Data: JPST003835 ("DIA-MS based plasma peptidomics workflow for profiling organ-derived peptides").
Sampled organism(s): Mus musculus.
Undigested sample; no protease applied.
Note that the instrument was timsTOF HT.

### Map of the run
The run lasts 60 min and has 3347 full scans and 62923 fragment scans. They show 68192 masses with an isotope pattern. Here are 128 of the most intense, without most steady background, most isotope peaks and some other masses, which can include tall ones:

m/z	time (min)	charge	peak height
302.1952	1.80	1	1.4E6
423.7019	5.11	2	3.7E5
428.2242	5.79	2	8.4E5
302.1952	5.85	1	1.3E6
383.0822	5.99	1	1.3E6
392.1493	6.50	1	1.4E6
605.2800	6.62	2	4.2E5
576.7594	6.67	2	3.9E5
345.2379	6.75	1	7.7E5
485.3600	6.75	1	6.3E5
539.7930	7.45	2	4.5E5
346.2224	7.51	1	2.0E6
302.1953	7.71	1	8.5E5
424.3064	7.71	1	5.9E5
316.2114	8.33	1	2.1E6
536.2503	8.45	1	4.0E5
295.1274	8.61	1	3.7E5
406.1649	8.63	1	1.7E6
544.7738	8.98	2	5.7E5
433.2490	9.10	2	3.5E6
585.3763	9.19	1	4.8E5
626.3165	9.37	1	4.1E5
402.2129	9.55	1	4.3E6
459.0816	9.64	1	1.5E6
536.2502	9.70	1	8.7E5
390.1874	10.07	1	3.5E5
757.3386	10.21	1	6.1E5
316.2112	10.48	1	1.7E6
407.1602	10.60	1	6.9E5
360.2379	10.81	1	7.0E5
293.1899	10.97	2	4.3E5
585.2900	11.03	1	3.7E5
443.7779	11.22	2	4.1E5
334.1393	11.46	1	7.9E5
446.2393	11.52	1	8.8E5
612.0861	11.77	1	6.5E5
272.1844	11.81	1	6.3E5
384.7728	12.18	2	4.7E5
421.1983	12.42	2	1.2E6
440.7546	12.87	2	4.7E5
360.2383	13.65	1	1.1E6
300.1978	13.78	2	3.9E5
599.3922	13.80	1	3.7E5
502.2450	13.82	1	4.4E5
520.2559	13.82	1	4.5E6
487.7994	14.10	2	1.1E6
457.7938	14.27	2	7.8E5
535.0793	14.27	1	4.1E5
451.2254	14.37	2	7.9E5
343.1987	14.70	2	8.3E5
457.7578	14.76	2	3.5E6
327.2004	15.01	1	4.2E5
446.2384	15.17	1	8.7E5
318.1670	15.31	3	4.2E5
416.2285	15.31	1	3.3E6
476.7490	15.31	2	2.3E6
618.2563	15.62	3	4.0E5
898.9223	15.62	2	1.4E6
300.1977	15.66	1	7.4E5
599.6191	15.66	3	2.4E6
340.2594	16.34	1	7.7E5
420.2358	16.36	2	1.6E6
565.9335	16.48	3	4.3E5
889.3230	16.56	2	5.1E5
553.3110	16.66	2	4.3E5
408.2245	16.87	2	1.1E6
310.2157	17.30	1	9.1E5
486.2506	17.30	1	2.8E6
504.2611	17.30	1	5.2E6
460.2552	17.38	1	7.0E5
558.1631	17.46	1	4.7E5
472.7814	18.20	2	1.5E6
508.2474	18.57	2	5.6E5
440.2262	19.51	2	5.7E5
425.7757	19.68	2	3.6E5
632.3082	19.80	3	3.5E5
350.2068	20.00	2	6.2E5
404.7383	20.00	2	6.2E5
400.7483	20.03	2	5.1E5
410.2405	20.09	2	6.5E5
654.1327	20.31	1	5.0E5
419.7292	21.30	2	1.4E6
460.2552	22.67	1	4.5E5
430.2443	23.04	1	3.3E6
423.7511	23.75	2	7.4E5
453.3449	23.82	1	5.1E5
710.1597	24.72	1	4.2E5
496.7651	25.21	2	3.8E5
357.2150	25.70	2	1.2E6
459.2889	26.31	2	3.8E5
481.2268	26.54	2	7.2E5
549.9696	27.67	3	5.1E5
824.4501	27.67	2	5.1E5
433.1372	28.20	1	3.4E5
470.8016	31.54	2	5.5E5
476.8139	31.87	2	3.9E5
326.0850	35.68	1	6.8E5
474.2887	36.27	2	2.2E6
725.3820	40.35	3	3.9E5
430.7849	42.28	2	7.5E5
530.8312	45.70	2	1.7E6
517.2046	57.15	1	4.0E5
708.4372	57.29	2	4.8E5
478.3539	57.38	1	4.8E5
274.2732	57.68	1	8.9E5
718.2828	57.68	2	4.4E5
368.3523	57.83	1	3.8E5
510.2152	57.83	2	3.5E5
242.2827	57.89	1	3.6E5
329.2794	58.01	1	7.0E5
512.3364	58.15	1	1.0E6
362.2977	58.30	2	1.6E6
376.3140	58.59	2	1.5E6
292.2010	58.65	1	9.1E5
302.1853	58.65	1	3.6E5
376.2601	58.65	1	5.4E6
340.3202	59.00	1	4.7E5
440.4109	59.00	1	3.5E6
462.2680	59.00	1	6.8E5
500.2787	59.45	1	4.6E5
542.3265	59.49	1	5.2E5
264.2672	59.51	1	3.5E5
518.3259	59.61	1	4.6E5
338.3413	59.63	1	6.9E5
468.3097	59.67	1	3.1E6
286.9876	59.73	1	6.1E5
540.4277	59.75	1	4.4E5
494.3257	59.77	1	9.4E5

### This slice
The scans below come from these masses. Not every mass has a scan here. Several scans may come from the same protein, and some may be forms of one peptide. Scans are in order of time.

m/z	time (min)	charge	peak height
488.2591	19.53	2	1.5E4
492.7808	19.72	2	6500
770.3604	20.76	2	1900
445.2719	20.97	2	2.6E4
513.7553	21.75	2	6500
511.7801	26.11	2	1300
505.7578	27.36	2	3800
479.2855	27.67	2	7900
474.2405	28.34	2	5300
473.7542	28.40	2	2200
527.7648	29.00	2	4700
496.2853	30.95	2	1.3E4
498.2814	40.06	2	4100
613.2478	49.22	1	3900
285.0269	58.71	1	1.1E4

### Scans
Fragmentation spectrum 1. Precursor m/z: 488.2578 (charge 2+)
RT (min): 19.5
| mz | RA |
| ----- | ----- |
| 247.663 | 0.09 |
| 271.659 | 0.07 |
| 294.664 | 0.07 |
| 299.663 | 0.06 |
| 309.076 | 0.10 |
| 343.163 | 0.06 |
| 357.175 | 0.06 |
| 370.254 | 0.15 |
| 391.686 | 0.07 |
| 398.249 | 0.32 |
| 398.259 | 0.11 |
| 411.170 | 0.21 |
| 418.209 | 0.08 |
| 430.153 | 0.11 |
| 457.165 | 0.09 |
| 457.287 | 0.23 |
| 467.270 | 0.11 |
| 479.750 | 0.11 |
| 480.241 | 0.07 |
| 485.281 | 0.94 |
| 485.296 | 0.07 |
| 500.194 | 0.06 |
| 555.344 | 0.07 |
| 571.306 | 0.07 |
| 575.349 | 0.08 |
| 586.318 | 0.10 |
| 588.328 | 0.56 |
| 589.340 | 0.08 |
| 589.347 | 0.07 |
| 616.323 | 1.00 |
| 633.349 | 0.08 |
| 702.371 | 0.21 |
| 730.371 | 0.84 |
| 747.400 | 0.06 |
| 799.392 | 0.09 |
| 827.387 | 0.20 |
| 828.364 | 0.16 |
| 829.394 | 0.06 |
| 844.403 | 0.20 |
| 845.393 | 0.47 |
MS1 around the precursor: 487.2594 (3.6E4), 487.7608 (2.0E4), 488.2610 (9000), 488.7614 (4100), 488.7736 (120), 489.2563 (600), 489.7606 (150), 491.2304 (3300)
Putative peptide: RGLASMNNL
Estimated confidence: 95%
Source protein: Hepatocyte nuclear factor 6 (Onecut1, O08755)
Explained peaks:
- b6-H2O(2+), 299.663
- y3-NH3, 343.163
- b7-NH3(2+), 357.175
- a4, 370.254
- b4, 398.249
- a5, 457.287
- b5-H2O, 467.270
- b5, 485.281
- a6, 588.328
- b6, 616.323
- a7, 702.371
- b7, 730.371
- b8-NH3, 827.387
- b8, 844.403

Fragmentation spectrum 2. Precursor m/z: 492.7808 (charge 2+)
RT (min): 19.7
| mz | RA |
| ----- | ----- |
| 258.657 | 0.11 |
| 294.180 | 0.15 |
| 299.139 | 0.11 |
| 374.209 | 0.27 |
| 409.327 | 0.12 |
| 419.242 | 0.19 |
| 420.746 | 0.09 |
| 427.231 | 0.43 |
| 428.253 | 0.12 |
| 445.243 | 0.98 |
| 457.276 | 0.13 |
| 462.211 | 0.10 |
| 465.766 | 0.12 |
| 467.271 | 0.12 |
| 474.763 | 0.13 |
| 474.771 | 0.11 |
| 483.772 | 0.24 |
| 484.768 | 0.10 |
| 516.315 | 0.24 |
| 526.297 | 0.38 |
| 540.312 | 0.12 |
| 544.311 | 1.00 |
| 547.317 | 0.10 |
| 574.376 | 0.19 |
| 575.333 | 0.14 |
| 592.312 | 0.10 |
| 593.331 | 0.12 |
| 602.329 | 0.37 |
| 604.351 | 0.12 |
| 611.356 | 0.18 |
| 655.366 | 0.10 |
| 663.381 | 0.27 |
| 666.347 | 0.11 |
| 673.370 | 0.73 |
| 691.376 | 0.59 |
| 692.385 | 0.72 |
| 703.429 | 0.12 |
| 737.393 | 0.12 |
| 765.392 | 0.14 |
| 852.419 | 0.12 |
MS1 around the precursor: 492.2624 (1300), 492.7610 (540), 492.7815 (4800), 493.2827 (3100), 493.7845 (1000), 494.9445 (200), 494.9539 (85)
Putative peptide: SGTKAVFKF
Estimated confidence: 99%
Source protein: Erbin (Erbin, Q80TH2)
Explained peaks:
- y2, 294.180
- b4, 374.209
- y7(2+), 420.746
- b5-H2O, 427.231
- b5, 445.243
- p-H2O(2+), 483.772
- a6, 516.315
- b6-H2O, 526.297
- y4, 540.312
- b6, 544.311
- y5, 611.356
- a7, 663.381
- b7-H2O, 673.370
- b7, 691.376

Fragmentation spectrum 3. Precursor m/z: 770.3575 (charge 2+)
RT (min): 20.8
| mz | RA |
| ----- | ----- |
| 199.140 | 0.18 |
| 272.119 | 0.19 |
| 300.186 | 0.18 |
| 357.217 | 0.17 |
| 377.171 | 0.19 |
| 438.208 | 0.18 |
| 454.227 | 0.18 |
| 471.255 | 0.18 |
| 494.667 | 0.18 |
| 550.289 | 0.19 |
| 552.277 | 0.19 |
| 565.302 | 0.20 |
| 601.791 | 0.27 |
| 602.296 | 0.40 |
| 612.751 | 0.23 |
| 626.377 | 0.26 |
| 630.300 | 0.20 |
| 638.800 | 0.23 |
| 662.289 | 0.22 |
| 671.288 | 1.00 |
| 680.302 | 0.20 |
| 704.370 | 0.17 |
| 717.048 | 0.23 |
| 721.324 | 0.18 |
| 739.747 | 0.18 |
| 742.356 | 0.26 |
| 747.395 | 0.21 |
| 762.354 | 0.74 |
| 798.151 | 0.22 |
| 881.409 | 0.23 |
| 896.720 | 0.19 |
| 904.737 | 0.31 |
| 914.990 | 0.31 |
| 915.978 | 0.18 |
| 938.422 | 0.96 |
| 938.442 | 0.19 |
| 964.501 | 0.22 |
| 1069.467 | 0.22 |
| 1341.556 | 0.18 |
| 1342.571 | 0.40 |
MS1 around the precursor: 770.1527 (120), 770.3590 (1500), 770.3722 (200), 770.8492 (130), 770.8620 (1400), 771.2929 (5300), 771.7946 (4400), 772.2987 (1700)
Putative peptide: VVTGNMGSNDKVGDF
Estimated confidence: 99%
Source protein: Desmoglein-1 (DSG1, Q02413, Homo sapiens), a common contaminant
Explained peaks:
- b4, 357.217
- b5-NH3, 454.227
- b5, 471.255
- y5, 565.302
- b12(2+), 601.791
- b6, 602.296
- b13(2+), 630.300
- y13-H2O(2+), 662.289
- y13(2+), 671.288
- y8, 881.409
- y9, 938.422
- y10, 1069.467
- y13, 1341.556

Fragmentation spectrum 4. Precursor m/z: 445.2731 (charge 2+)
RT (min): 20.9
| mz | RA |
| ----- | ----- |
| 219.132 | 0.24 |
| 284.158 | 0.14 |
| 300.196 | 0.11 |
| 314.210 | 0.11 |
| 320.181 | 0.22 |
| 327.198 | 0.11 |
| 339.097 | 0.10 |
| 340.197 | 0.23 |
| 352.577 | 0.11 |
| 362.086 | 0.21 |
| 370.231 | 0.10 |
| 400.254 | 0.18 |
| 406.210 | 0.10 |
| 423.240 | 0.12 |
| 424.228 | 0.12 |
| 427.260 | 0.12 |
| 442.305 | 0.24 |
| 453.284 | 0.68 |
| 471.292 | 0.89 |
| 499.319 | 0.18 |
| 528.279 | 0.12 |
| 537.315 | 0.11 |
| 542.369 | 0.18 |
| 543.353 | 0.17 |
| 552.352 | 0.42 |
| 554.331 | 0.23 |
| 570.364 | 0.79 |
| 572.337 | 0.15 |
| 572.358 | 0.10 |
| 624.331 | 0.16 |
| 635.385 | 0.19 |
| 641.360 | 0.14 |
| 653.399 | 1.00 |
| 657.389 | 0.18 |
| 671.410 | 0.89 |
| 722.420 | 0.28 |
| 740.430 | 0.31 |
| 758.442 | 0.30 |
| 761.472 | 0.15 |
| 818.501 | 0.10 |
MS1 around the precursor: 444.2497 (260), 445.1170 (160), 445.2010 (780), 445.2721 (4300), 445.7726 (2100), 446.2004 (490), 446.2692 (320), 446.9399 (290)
Putative peptide: AGTKLVTSL
Estimated confidence: 99%
Source protein: Protein virilizer homolog (Virma, A2AIV2)
Explained peaks:
- y2, 219.132
- internal-LVT, 314.210
- y3, 320.181
- b7-H2O(2+), 327.198
- b4-H2O, 340.197
- internal-GTKL, 400.254
- internal-TKLV, 442.305
- b5-H2O, 453.284
- b5, 471.292
- a6, 542.369
- b6-H2O, 552.352
- b6, 570.364
- b7-H2O, 653.399
- b7, 671.410
- b8-H2O, 740.430
- b8, 758.442
- y7, 761.472
- y8, 818.501

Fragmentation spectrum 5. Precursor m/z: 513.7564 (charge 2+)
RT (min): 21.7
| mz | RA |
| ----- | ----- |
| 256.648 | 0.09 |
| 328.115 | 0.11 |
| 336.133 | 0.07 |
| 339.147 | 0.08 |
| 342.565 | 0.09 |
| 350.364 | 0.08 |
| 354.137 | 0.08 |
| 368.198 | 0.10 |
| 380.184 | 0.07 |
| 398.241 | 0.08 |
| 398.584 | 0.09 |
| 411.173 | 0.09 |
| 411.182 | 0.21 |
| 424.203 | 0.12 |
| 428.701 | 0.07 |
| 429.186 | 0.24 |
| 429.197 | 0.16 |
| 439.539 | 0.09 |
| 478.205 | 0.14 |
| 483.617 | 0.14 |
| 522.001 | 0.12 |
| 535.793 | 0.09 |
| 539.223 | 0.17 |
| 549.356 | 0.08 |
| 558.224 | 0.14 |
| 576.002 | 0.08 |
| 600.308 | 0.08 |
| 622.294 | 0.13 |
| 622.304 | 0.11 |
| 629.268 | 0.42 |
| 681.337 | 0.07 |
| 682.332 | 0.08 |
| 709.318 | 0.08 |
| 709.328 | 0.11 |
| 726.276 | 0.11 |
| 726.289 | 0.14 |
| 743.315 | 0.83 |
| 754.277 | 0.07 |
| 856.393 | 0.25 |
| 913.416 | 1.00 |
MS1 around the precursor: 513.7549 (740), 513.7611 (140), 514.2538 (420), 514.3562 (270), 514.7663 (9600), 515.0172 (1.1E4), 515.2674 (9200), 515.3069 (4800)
Putative peptide: IGINAEHSW
Estimated confidence: 99%
Source protein: Carnitine O-palmitoyltransferase 1, liver isoform (Cpt1a, P97742)
Explained peaks:
- b7(2+), 368.198
- b4, 398.241
- y3-H2O, 411.182
- y7(2+), 428.701
- y3, 429.186
- y4, 558.224
- y5, 629.268
- y6-NH3, 726.289
- y6, 743.315
- y7, 856.393
- y8, 913.416

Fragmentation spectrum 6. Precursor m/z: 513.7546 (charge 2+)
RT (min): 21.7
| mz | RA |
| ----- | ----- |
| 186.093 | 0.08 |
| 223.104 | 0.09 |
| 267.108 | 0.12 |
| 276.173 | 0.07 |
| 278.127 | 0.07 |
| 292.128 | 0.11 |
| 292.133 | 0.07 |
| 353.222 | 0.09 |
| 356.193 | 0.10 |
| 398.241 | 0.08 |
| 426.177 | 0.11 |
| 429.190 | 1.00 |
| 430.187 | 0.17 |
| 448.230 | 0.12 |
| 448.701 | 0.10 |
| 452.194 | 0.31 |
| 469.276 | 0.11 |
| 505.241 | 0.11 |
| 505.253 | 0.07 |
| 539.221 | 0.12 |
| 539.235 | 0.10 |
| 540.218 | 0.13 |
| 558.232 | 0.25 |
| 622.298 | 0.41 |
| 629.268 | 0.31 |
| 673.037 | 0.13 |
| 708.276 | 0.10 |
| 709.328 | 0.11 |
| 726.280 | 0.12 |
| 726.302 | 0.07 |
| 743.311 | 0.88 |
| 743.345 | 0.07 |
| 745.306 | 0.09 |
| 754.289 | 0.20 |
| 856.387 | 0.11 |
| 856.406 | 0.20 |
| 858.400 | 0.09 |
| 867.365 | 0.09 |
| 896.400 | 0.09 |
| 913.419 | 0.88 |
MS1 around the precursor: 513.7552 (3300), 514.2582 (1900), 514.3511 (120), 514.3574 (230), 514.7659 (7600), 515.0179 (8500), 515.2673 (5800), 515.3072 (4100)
Same precursor as scan 5 and at about the same time. The peaks in common include that scan's b4, y3, y4, y5, y6, y7 and y8.
Putative peptide: IGINAEHSW
Estimated confidence: 99%
Source protein: Carnitine O-palmitoyltransferase 1, liver isoform (Cpt1a, P97742)
Explained peaks:
- internal-EH, 267.108
- y2, 292.128
- internal-GINA, 356.193
- b4, 398.241
- y3, 429.190
- y8-NH3(2+), 448.701
- b5, 469.276
- p-NH3(2+), 505.241
- y4-H2O, 540.218
- y4, 558.232
- y5, 629.268
- y6-NH3, 726.280
- y6, 743.311
- y7, 856.387
- y8-NH3, 896.400
- y8, 913.419

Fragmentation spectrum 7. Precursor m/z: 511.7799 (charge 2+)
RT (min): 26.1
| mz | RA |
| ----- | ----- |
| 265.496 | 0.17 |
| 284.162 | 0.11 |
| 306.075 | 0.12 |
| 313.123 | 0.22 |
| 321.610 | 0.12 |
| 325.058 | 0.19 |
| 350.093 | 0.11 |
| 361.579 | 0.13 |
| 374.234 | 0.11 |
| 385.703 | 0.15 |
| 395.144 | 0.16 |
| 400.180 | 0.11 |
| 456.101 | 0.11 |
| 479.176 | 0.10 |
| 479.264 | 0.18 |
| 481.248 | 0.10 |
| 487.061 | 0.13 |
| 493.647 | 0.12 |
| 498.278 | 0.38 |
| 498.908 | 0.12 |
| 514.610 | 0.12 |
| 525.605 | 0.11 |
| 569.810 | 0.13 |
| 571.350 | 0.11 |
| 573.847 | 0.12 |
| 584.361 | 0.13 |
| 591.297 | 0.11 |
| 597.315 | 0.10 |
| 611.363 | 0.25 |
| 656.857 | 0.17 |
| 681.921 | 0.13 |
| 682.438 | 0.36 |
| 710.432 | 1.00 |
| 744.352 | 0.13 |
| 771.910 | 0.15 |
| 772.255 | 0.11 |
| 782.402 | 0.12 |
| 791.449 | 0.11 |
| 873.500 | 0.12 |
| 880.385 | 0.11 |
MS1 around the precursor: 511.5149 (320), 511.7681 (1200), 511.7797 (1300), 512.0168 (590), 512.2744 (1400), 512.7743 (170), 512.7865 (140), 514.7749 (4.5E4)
Putative peptide: RGVNAIVYM
Estimated confidence: 98%
Source protein: ADP-ribosylation factor-like protein 8B (Arl8b, Q9CQW2)
Explained peaks:
- y2, 313.123
- b5-NH3, 481.248
- b5, 498.278
- b6, 611.363
- a7, 682.438
- b7, 710.432
- b8, 873.500

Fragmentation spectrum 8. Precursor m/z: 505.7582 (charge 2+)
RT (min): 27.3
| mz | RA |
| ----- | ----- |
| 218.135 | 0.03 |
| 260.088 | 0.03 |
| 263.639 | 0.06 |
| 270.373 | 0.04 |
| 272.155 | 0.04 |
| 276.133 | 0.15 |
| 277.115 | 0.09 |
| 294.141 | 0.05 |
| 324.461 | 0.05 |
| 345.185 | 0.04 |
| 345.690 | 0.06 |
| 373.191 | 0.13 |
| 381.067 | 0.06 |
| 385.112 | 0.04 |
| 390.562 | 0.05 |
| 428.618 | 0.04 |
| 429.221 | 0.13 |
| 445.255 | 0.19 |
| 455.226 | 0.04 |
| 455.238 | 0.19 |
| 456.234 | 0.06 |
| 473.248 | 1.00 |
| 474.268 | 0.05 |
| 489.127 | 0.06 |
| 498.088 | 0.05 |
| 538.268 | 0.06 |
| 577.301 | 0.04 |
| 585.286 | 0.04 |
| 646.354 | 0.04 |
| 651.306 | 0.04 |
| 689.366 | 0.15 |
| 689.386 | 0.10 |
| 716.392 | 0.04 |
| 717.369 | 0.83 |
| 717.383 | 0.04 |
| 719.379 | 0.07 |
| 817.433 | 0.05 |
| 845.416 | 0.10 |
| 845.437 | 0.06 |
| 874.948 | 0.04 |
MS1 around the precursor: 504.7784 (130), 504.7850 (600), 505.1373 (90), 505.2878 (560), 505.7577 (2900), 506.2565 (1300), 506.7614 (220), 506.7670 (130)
Putative peptide: RGASTPFQF
Estimated confidence: 75%
Source protein: Tax1-binding protein 1 homolog (Tax1bp1, Q3UKC1), if the peptide is right
Explained peaks:
- y2-H2O, 276.133
- y2-NH3, 277.115
- y2, 294.141
- a5, 445.255
- b5-H2O, 455.238
- b5, 473.248
- y4, 538.268
- b7, 717.369
- a8, 817.433
- b8, 845.416

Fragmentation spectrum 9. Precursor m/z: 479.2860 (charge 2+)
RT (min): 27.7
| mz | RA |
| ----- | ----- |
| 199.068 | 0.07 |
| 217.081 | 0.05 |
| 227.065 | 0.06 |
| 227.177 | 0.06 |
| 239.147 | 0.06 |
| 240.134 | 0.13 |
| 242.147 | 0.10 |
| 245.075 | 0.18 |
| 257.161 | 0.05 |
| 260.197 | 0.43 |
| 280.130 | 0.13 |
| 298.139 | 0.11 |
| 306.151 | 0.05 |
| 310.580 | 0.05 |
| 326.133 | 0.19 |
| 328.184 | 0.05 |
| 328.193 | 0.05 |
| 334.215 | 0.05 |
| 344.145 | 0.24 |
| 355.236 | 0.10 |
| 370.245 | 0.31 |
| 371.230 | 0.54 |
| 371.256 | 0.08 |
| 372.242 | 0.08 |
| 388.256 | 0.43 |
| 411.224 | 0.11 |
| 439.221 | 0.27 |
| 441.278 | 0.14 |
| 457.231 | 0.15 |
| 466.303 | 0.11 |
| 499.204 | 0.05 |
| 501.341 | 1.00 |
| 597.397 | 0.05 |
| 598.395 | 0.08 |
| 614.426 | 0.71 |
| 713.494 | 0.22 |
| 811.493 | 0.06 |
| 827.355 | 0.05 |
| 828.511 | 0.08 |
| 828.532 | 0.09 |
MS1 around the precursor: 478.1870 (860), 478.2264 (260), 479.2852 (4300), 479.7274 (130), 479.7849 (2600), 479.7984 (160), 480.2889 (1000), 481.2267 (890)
Putative peptide: EDVLIQKL
Estimated confidence: 98%
Source protein: Inactive glycosyltransferase 25 family member 3 (Cercam, A3KGW5)
Explained peaks:
- a2, 217.081
- b2-H2O, 227.065
- internal-LI, 227.177
- b2, 245.075
- internal-QK, 257.161
- y2, 260.197
- b3-H2O, 326.133
- b3, 344.145
- internal-LIQ, 355.236
- y3-H2O, 370.245
- y3-NH3, 371.230
- y3, 388.256
- b4-H2O, 439.221
- b4, 457.231
- y4, 501.341
- y5-NH3, 597.397
- y5, 614.426
- y6, 713.494
- y7-NH3, 811.493
- y7, 828.511

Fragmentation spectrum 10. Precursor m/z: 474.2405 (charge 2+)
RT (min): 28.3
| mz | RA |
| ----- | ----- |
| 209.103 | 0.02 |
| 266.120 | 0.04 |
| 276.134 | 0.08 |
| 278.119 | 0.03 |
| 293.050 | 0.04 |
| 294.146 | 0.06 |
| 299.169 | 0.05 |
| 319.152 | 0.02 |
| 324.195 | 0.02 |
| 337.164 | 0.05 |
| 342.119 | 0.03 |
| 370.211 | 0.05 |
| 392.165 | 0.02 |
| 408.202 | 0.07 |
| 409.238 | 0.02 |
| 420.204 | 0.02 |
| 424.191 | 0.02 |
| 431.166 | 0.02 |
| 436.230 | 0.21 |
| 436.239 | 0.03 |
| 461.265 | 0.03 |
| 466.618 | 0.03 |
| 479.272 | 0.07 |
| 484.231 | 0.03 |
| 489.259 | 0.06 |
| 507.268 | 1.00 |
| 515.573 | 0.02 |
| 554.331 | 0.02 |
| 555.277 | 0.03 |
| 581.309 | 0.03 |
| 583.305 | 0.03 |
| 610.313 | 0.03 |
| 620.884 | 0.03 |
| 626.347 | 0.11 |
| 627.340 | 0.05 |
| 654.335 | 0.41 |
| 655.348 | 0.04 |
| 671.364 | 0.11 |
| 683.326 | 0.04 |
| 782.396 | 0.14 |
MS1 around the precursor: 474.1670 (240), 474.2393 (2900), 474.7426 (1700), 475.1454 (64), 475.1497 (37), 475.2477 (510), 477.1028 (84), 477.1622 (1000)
Putative peptide: HQAVAFQF
Estimated confidence: 95%
Source protein: Carnitine O-palmitoyltransferase 1, liver isoform (Cpt1a, P97742) (or a close relative)
Explained peaks:
- b2, 266.120
- y2-H2O, 276.134
- y2, 294.146
- internal-QAV, 299.169
- b3-H2O, 319.152
- b3, 337.164
- internal-QAVA, 370.211
- y3-NH3, 424.191
- b4, 436.230
- a5, 479.272
- b5-H2O, 489.259
- b5, 507.268
- b6, 654.335
- b7, 782.396

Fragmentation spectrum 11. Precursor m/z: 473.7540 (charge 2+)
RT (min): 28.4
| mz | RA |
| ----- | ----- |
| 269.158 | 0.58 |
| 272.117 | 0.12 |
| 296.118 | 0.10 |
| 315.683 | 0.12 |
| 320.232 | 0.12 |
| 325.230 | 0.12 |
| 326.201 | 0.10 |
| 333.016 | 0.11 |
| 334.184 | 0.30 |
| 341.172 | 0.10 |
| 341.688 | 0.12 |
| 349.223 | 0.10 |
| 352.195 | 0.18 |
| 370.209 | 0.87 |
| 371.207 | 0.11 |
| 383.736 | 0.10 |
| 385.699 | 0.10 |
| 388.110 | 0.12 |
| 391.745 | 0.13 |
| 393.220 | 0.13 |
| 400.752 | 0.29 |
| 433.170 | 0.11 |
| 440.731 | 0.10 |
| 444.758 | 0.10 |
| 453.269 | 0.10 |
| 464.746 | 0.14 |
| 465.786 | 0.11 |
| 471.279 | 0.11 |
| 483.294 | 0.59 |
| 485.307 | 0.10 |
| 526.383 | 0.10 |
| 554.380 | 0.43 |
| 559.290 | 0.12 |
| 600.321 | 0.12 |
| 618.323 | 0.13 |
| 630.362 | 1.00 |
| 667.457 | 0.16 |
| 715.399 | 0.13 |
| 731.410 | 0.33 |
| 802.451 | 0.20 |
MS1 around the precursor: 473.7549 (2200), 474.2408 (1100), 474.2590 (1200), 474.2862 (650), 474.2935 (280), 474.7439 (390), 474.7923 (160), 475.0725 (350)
Putative peptide: SGATFITHL
Estimated confidence: 99%
Source protein: N-acetylglucosamine-6-phosphate deacetylase (Amdhd2, Q8JZV7)
Explained peaks:
- y2, 269.158
- y5(2+), 315.683
- y3-H2O, 352.195
- y3, 370.209
- p-H2O(2+), 464.746
- y4, 483.294
- b6-H2O, 559.290
- y5, 630.362
- y6, 731.410
- y7, 802.451

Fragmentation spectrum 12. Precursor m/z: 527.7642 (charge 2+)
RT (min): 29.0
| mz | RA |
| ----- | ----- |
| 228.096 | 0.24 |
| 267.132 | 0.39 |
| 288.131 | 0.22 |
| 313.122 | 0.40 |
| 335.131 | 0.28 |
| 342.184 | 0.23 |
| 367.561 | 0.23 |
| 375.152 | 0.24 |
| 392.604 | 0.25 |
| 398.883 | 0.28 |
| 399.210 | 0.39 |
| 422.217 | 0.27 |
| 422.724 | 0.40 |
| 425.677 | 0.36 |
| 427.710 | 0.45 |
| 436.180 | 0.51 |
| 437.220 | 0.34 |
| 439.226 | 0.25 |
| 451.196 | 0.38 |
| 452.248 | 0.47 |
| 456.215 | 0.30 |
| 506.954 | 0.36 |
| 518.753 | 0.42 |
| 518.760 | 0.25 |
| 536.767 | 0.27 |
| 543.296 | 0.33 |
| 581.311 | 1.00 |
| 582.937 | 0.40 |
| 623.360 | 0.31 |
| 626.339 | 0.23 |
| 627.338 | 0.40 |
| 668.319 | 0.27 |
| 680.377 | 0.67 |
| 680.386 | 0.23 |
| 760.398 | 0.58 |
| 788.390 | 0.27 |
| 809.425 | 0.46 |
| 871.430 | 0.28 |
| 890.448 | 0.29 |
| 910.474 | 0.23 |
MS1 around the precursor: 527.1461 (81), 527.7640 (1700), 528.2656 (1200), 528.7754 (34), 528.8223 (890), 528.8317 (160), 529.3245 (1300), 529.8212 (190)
Putative peptide: SGTEVKWTF
Estimated confidence: 99%
Source protein: Acyl-coenzyme A synthetase ACSM5, mitochondrial (Acsm5, Q8BGA8)
Explained peaks:
- b3-H2O, 228.096
- y2, 267.132
- b4, 375.152
- b5-H2O, 456.215
- p-H2O(2+), 518.760
- internal-EVKW, 543.296
- y4, 581.311
- y5, 680.377
- a7, 760.398
- b7, 788.390
- y6, 809.425
- b8-H2O, 871.430
- y7, 910.474

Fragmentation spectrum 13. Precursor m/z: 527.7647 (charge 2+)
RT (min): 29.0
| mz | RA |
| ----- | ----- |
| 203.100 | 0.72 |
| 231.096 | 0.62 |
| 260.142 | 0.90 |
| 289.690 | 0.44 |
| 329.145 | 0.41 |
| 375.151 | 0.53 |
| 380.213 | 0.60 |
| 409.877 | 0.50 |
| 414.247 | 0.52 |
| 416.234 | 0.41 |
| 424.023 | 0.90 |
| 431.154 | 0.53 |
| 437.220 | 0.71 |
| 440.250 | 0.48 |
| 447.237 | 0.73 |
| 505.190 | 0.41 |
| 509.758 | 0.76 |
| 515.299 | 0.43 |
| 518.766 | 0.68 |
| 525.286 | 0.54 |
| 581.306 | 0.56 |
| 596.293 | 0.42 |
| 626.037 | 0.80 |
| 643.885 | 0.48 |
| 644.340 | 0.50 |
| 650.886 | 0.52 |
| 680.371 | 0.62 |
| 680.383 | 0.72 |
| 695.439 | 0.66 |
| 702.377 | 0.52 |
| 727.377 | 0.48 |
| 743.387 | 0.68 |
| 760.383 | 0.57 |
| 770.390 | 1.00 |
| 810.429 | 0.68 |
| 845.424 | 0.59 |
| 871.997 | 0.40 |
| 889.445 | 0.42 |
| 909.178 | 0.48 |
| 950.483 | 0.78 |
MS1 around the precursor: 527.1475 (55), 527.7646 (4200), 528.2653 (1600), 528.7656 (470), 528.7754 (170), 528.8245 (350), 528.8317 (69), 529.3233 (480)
Same precursor as scan 12 and at about the same time. The peaks in common include that scan's b4, y4 and y5.
Putative peptide: SGTEVKWTF
Estimated confidence: 90%
Source protein: Acyl-coenzyme A synthetase ACSM5, mitochondrial (Acsm5, Q8BGA8)
Explained peaks:
- b4, 375.151
- p-H2O(2+), 518.766
- y4, 581.306
- y5, 680.371
- b7-H2O, 770.390
- b8, 889.445

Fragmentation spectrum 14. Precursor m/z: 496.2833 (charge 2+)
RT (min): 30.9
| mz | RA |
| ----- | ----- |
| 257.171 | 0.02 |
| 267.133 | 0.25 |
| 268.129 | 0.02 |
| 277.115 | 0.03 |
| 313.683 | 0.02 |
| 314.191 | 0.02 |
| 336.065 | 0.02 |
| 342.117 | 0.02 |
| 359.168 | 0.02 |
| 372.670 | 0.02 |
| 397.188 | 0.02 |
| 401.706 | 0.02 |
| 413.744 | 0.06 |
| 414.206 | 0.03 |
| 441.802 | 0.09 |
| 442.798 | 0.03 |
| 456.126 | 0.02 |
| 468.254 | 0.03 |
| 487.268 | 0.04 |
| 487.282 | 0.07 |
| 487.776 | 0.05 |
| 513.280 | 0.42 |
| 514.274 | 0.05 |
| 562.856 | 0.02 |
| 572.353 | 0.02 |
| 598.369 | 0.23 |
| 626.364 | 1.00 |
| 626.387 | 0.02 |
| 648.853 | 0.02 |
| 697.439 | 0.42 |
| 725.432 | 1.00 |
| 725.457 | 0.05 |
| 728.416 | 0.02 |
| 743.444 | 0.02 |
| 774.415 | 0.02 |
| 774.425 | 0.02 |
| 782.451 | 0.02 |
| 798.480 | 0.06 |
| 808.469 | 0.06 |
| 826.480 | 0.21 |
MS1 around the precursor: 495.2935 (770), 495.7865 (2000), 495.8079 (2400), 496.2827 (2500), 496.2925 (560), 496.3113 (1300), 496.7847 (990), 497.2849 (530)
Putative peptide: RGAEVLVTF
Estimated confidence: 99%
Source protein: Polycomb protein SCMH1 (Scmh1, Q8K214)
Explained peaks:
- a3, 257.171
- y2, 267.133
- b6(2+), 313.683
- b4-NH3, 397.188
- b8(2+), 413.744
- b4, 414.206
- p-H2O(2+), 487.282
- p-NH3(2+), 487.776
- b5, 513.280
- a6, 598.369
- b6, 626.364
- a7, 697.439
- b7, 725.432
- a8, 798.480
- b8-H2O, 808.469
- b8, 826.480

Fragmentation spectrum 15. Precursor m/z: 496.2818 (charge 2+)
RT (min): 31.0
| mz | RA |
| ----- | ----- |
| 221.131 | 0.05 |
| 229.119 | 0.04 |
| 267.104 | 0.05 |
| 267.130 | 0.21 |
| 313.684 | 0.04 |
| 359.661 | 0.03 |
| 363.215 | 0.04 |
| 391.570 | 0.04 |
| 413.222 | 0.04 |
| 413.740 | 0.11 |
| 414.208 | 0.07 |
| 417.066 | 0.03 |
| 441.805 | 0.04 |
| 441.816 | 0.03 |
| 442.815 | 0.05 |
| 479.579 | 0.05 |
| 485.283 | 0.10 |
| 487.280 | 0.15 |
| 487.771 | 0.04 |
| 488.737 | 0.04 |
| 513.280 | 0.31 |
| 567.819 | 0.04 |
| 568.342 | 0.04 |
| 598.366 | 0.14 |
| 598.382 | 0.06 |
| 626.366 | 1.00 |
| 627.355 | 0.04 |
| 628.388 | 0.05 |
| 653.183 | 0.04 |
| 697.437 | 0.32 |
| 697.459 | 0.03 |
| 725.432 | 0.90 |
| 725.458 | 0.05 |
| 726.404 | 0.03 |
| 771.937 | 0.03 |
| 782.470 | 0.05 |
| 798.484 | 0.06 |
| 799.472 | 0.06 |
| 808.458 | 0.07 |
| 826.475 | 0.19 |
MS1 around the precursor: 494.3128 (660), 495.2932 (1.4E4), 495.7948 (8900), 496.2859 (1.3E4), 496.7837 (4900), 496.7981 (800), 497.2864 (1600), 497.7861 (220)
The same precursor as scan 14 and at about the same time. The peaks in common include scan 14's b4, b5, b6, b6(2+), b7, b8, b8(2+) and y2.
Putative peptide: RGAEVLVTF
Estimated confidence: 98%
Source protein: Polycomb protein SCMH1 (Scmh1, Q8K214)
Explained peaks:
- internal-EV, 229.119
- y2, 267.130
- b6(2+), 313.684
- b7(2+), 363.215
- b8(2+), 413.740
- b4, 414.208
- a5, 485.283
- p-H2O(2+), 487.280
- p-NH3(2+), 487.771
- b5, 513.280
- a6, 598.366
- b6, 626.366
- a7, 697.437
- b7, 725.432
- a8, 798.484
- b8-H2O, 808.458
- b8, 826.475

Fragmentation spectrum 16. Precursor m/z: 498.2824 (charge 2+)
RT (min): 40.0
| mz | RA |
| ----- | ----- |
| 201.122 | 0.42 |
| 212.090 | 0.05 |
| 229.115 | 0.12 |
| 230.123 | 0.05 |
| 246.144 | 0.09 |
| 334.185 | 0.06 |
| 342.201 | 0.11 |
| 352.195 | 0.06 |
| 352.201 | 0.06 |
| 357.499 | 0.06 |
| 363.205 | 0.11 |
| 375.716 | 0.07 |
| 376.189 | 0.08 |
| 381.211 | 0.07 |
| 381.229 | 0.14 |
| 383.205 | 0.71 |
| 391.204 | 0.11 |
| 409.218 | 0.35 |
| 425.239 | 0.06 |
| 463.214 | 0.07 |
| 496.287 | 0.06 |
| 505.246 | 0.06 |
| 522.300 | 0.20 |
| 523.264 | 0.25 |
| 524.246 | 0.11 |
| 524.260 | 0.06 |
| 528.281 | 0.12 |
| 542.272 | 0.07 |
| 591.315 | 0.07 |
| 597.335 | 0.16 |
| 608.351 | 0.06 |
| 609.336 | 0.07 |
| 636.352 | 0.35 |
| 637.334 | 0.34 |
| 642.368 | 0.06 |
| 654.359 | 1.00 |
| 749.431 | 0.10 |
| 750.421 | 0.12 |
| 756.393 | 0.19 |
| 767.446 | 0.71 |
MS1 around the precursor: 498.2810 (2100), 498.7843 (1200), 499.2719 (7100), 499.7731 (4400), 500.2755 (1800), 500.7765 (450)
Putative peptide: DLLGTLHNL
Estimated confidence: 98%
Source protein: Protein virilizer homolog (Virma, A2AIV2)
Explained peaks:
- a2, 201.122
- b2, 229.115
- y2, 246.144
- internal-TLH-H2O, 334.185
- b3, 342.201
- internal-TLH, 352.201
- b7(2+), 375.716
- b4-H2O, 381.211
- y3, 383.205
- internal-GTLH, 409.218
- y4, 496.287
- y5, 597.335
- y6-H2O, 636.352
- y6-NH3, 637.334
- y6, 654.359
- y7-H2O, 749.431
- b7, 750.421
- y7, 767.446

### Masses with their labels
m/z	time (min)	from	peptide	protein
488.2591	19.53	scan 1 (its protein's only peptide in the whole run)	RGLASMNNL	Onecut1 (rests on one peptide)
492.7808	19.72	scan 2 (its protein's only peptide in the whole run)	SGTKAVFKF	Erbin (rests on one peptide)
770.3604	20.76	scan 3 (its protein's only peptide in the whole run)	VVTGNMGSNDKVGDF	DSG1 of Homo sapiens, a contaminant (rests on one peptide)
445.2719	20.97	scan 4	AGTKLVTSL	Virma
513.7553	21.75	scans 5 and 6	IGINAEHSW	Cpt1a
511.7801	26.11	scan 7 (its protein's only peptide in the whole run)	RGVNAIVYM	Arl8b (rests on one peptide)
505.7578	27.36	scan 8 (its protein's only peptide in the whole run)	RGASTPFQF (uncertain)	Tax1bp1, if the peptide is right (rests on one peptide)
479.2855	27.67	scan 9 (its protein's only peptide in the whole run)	EDVLIQKL	Cercam (rests on one peptide)
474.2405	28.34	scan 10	HQAVAFQF	Cpt1a (or a close relative)
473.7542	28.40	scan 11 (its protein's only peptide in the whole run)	SGATFITHL	Amdhd2 (rests on one peptide)
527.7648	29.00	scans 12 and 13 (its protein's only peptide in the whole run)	SGTEVKWTF	Acsm5 (rests on one peptide)
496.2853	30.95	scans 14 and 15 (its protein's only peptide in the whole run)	RGAEVLVTF	Scmh1 (rests on one peptide)
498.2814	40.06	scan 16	DLLGTLHNL	Virma
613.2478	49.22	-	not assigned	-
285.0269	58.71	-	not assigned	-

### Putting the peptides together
- Scans 4 and 16: 2 peptides of Protein virilizer homolog (Virma, A2AIV2). These scans cover residues 458-466 and 790-798 of its 1811 residues.
- Scans 5, 6 and 10: 2 peptides of Carnitine O-palmitoyltransferase 1, liver isoform (Cpt1a, P97742). These scans cover residues 5-12 and 467-475 of its 773 residues. 1 of the peptides could also come from a close relative.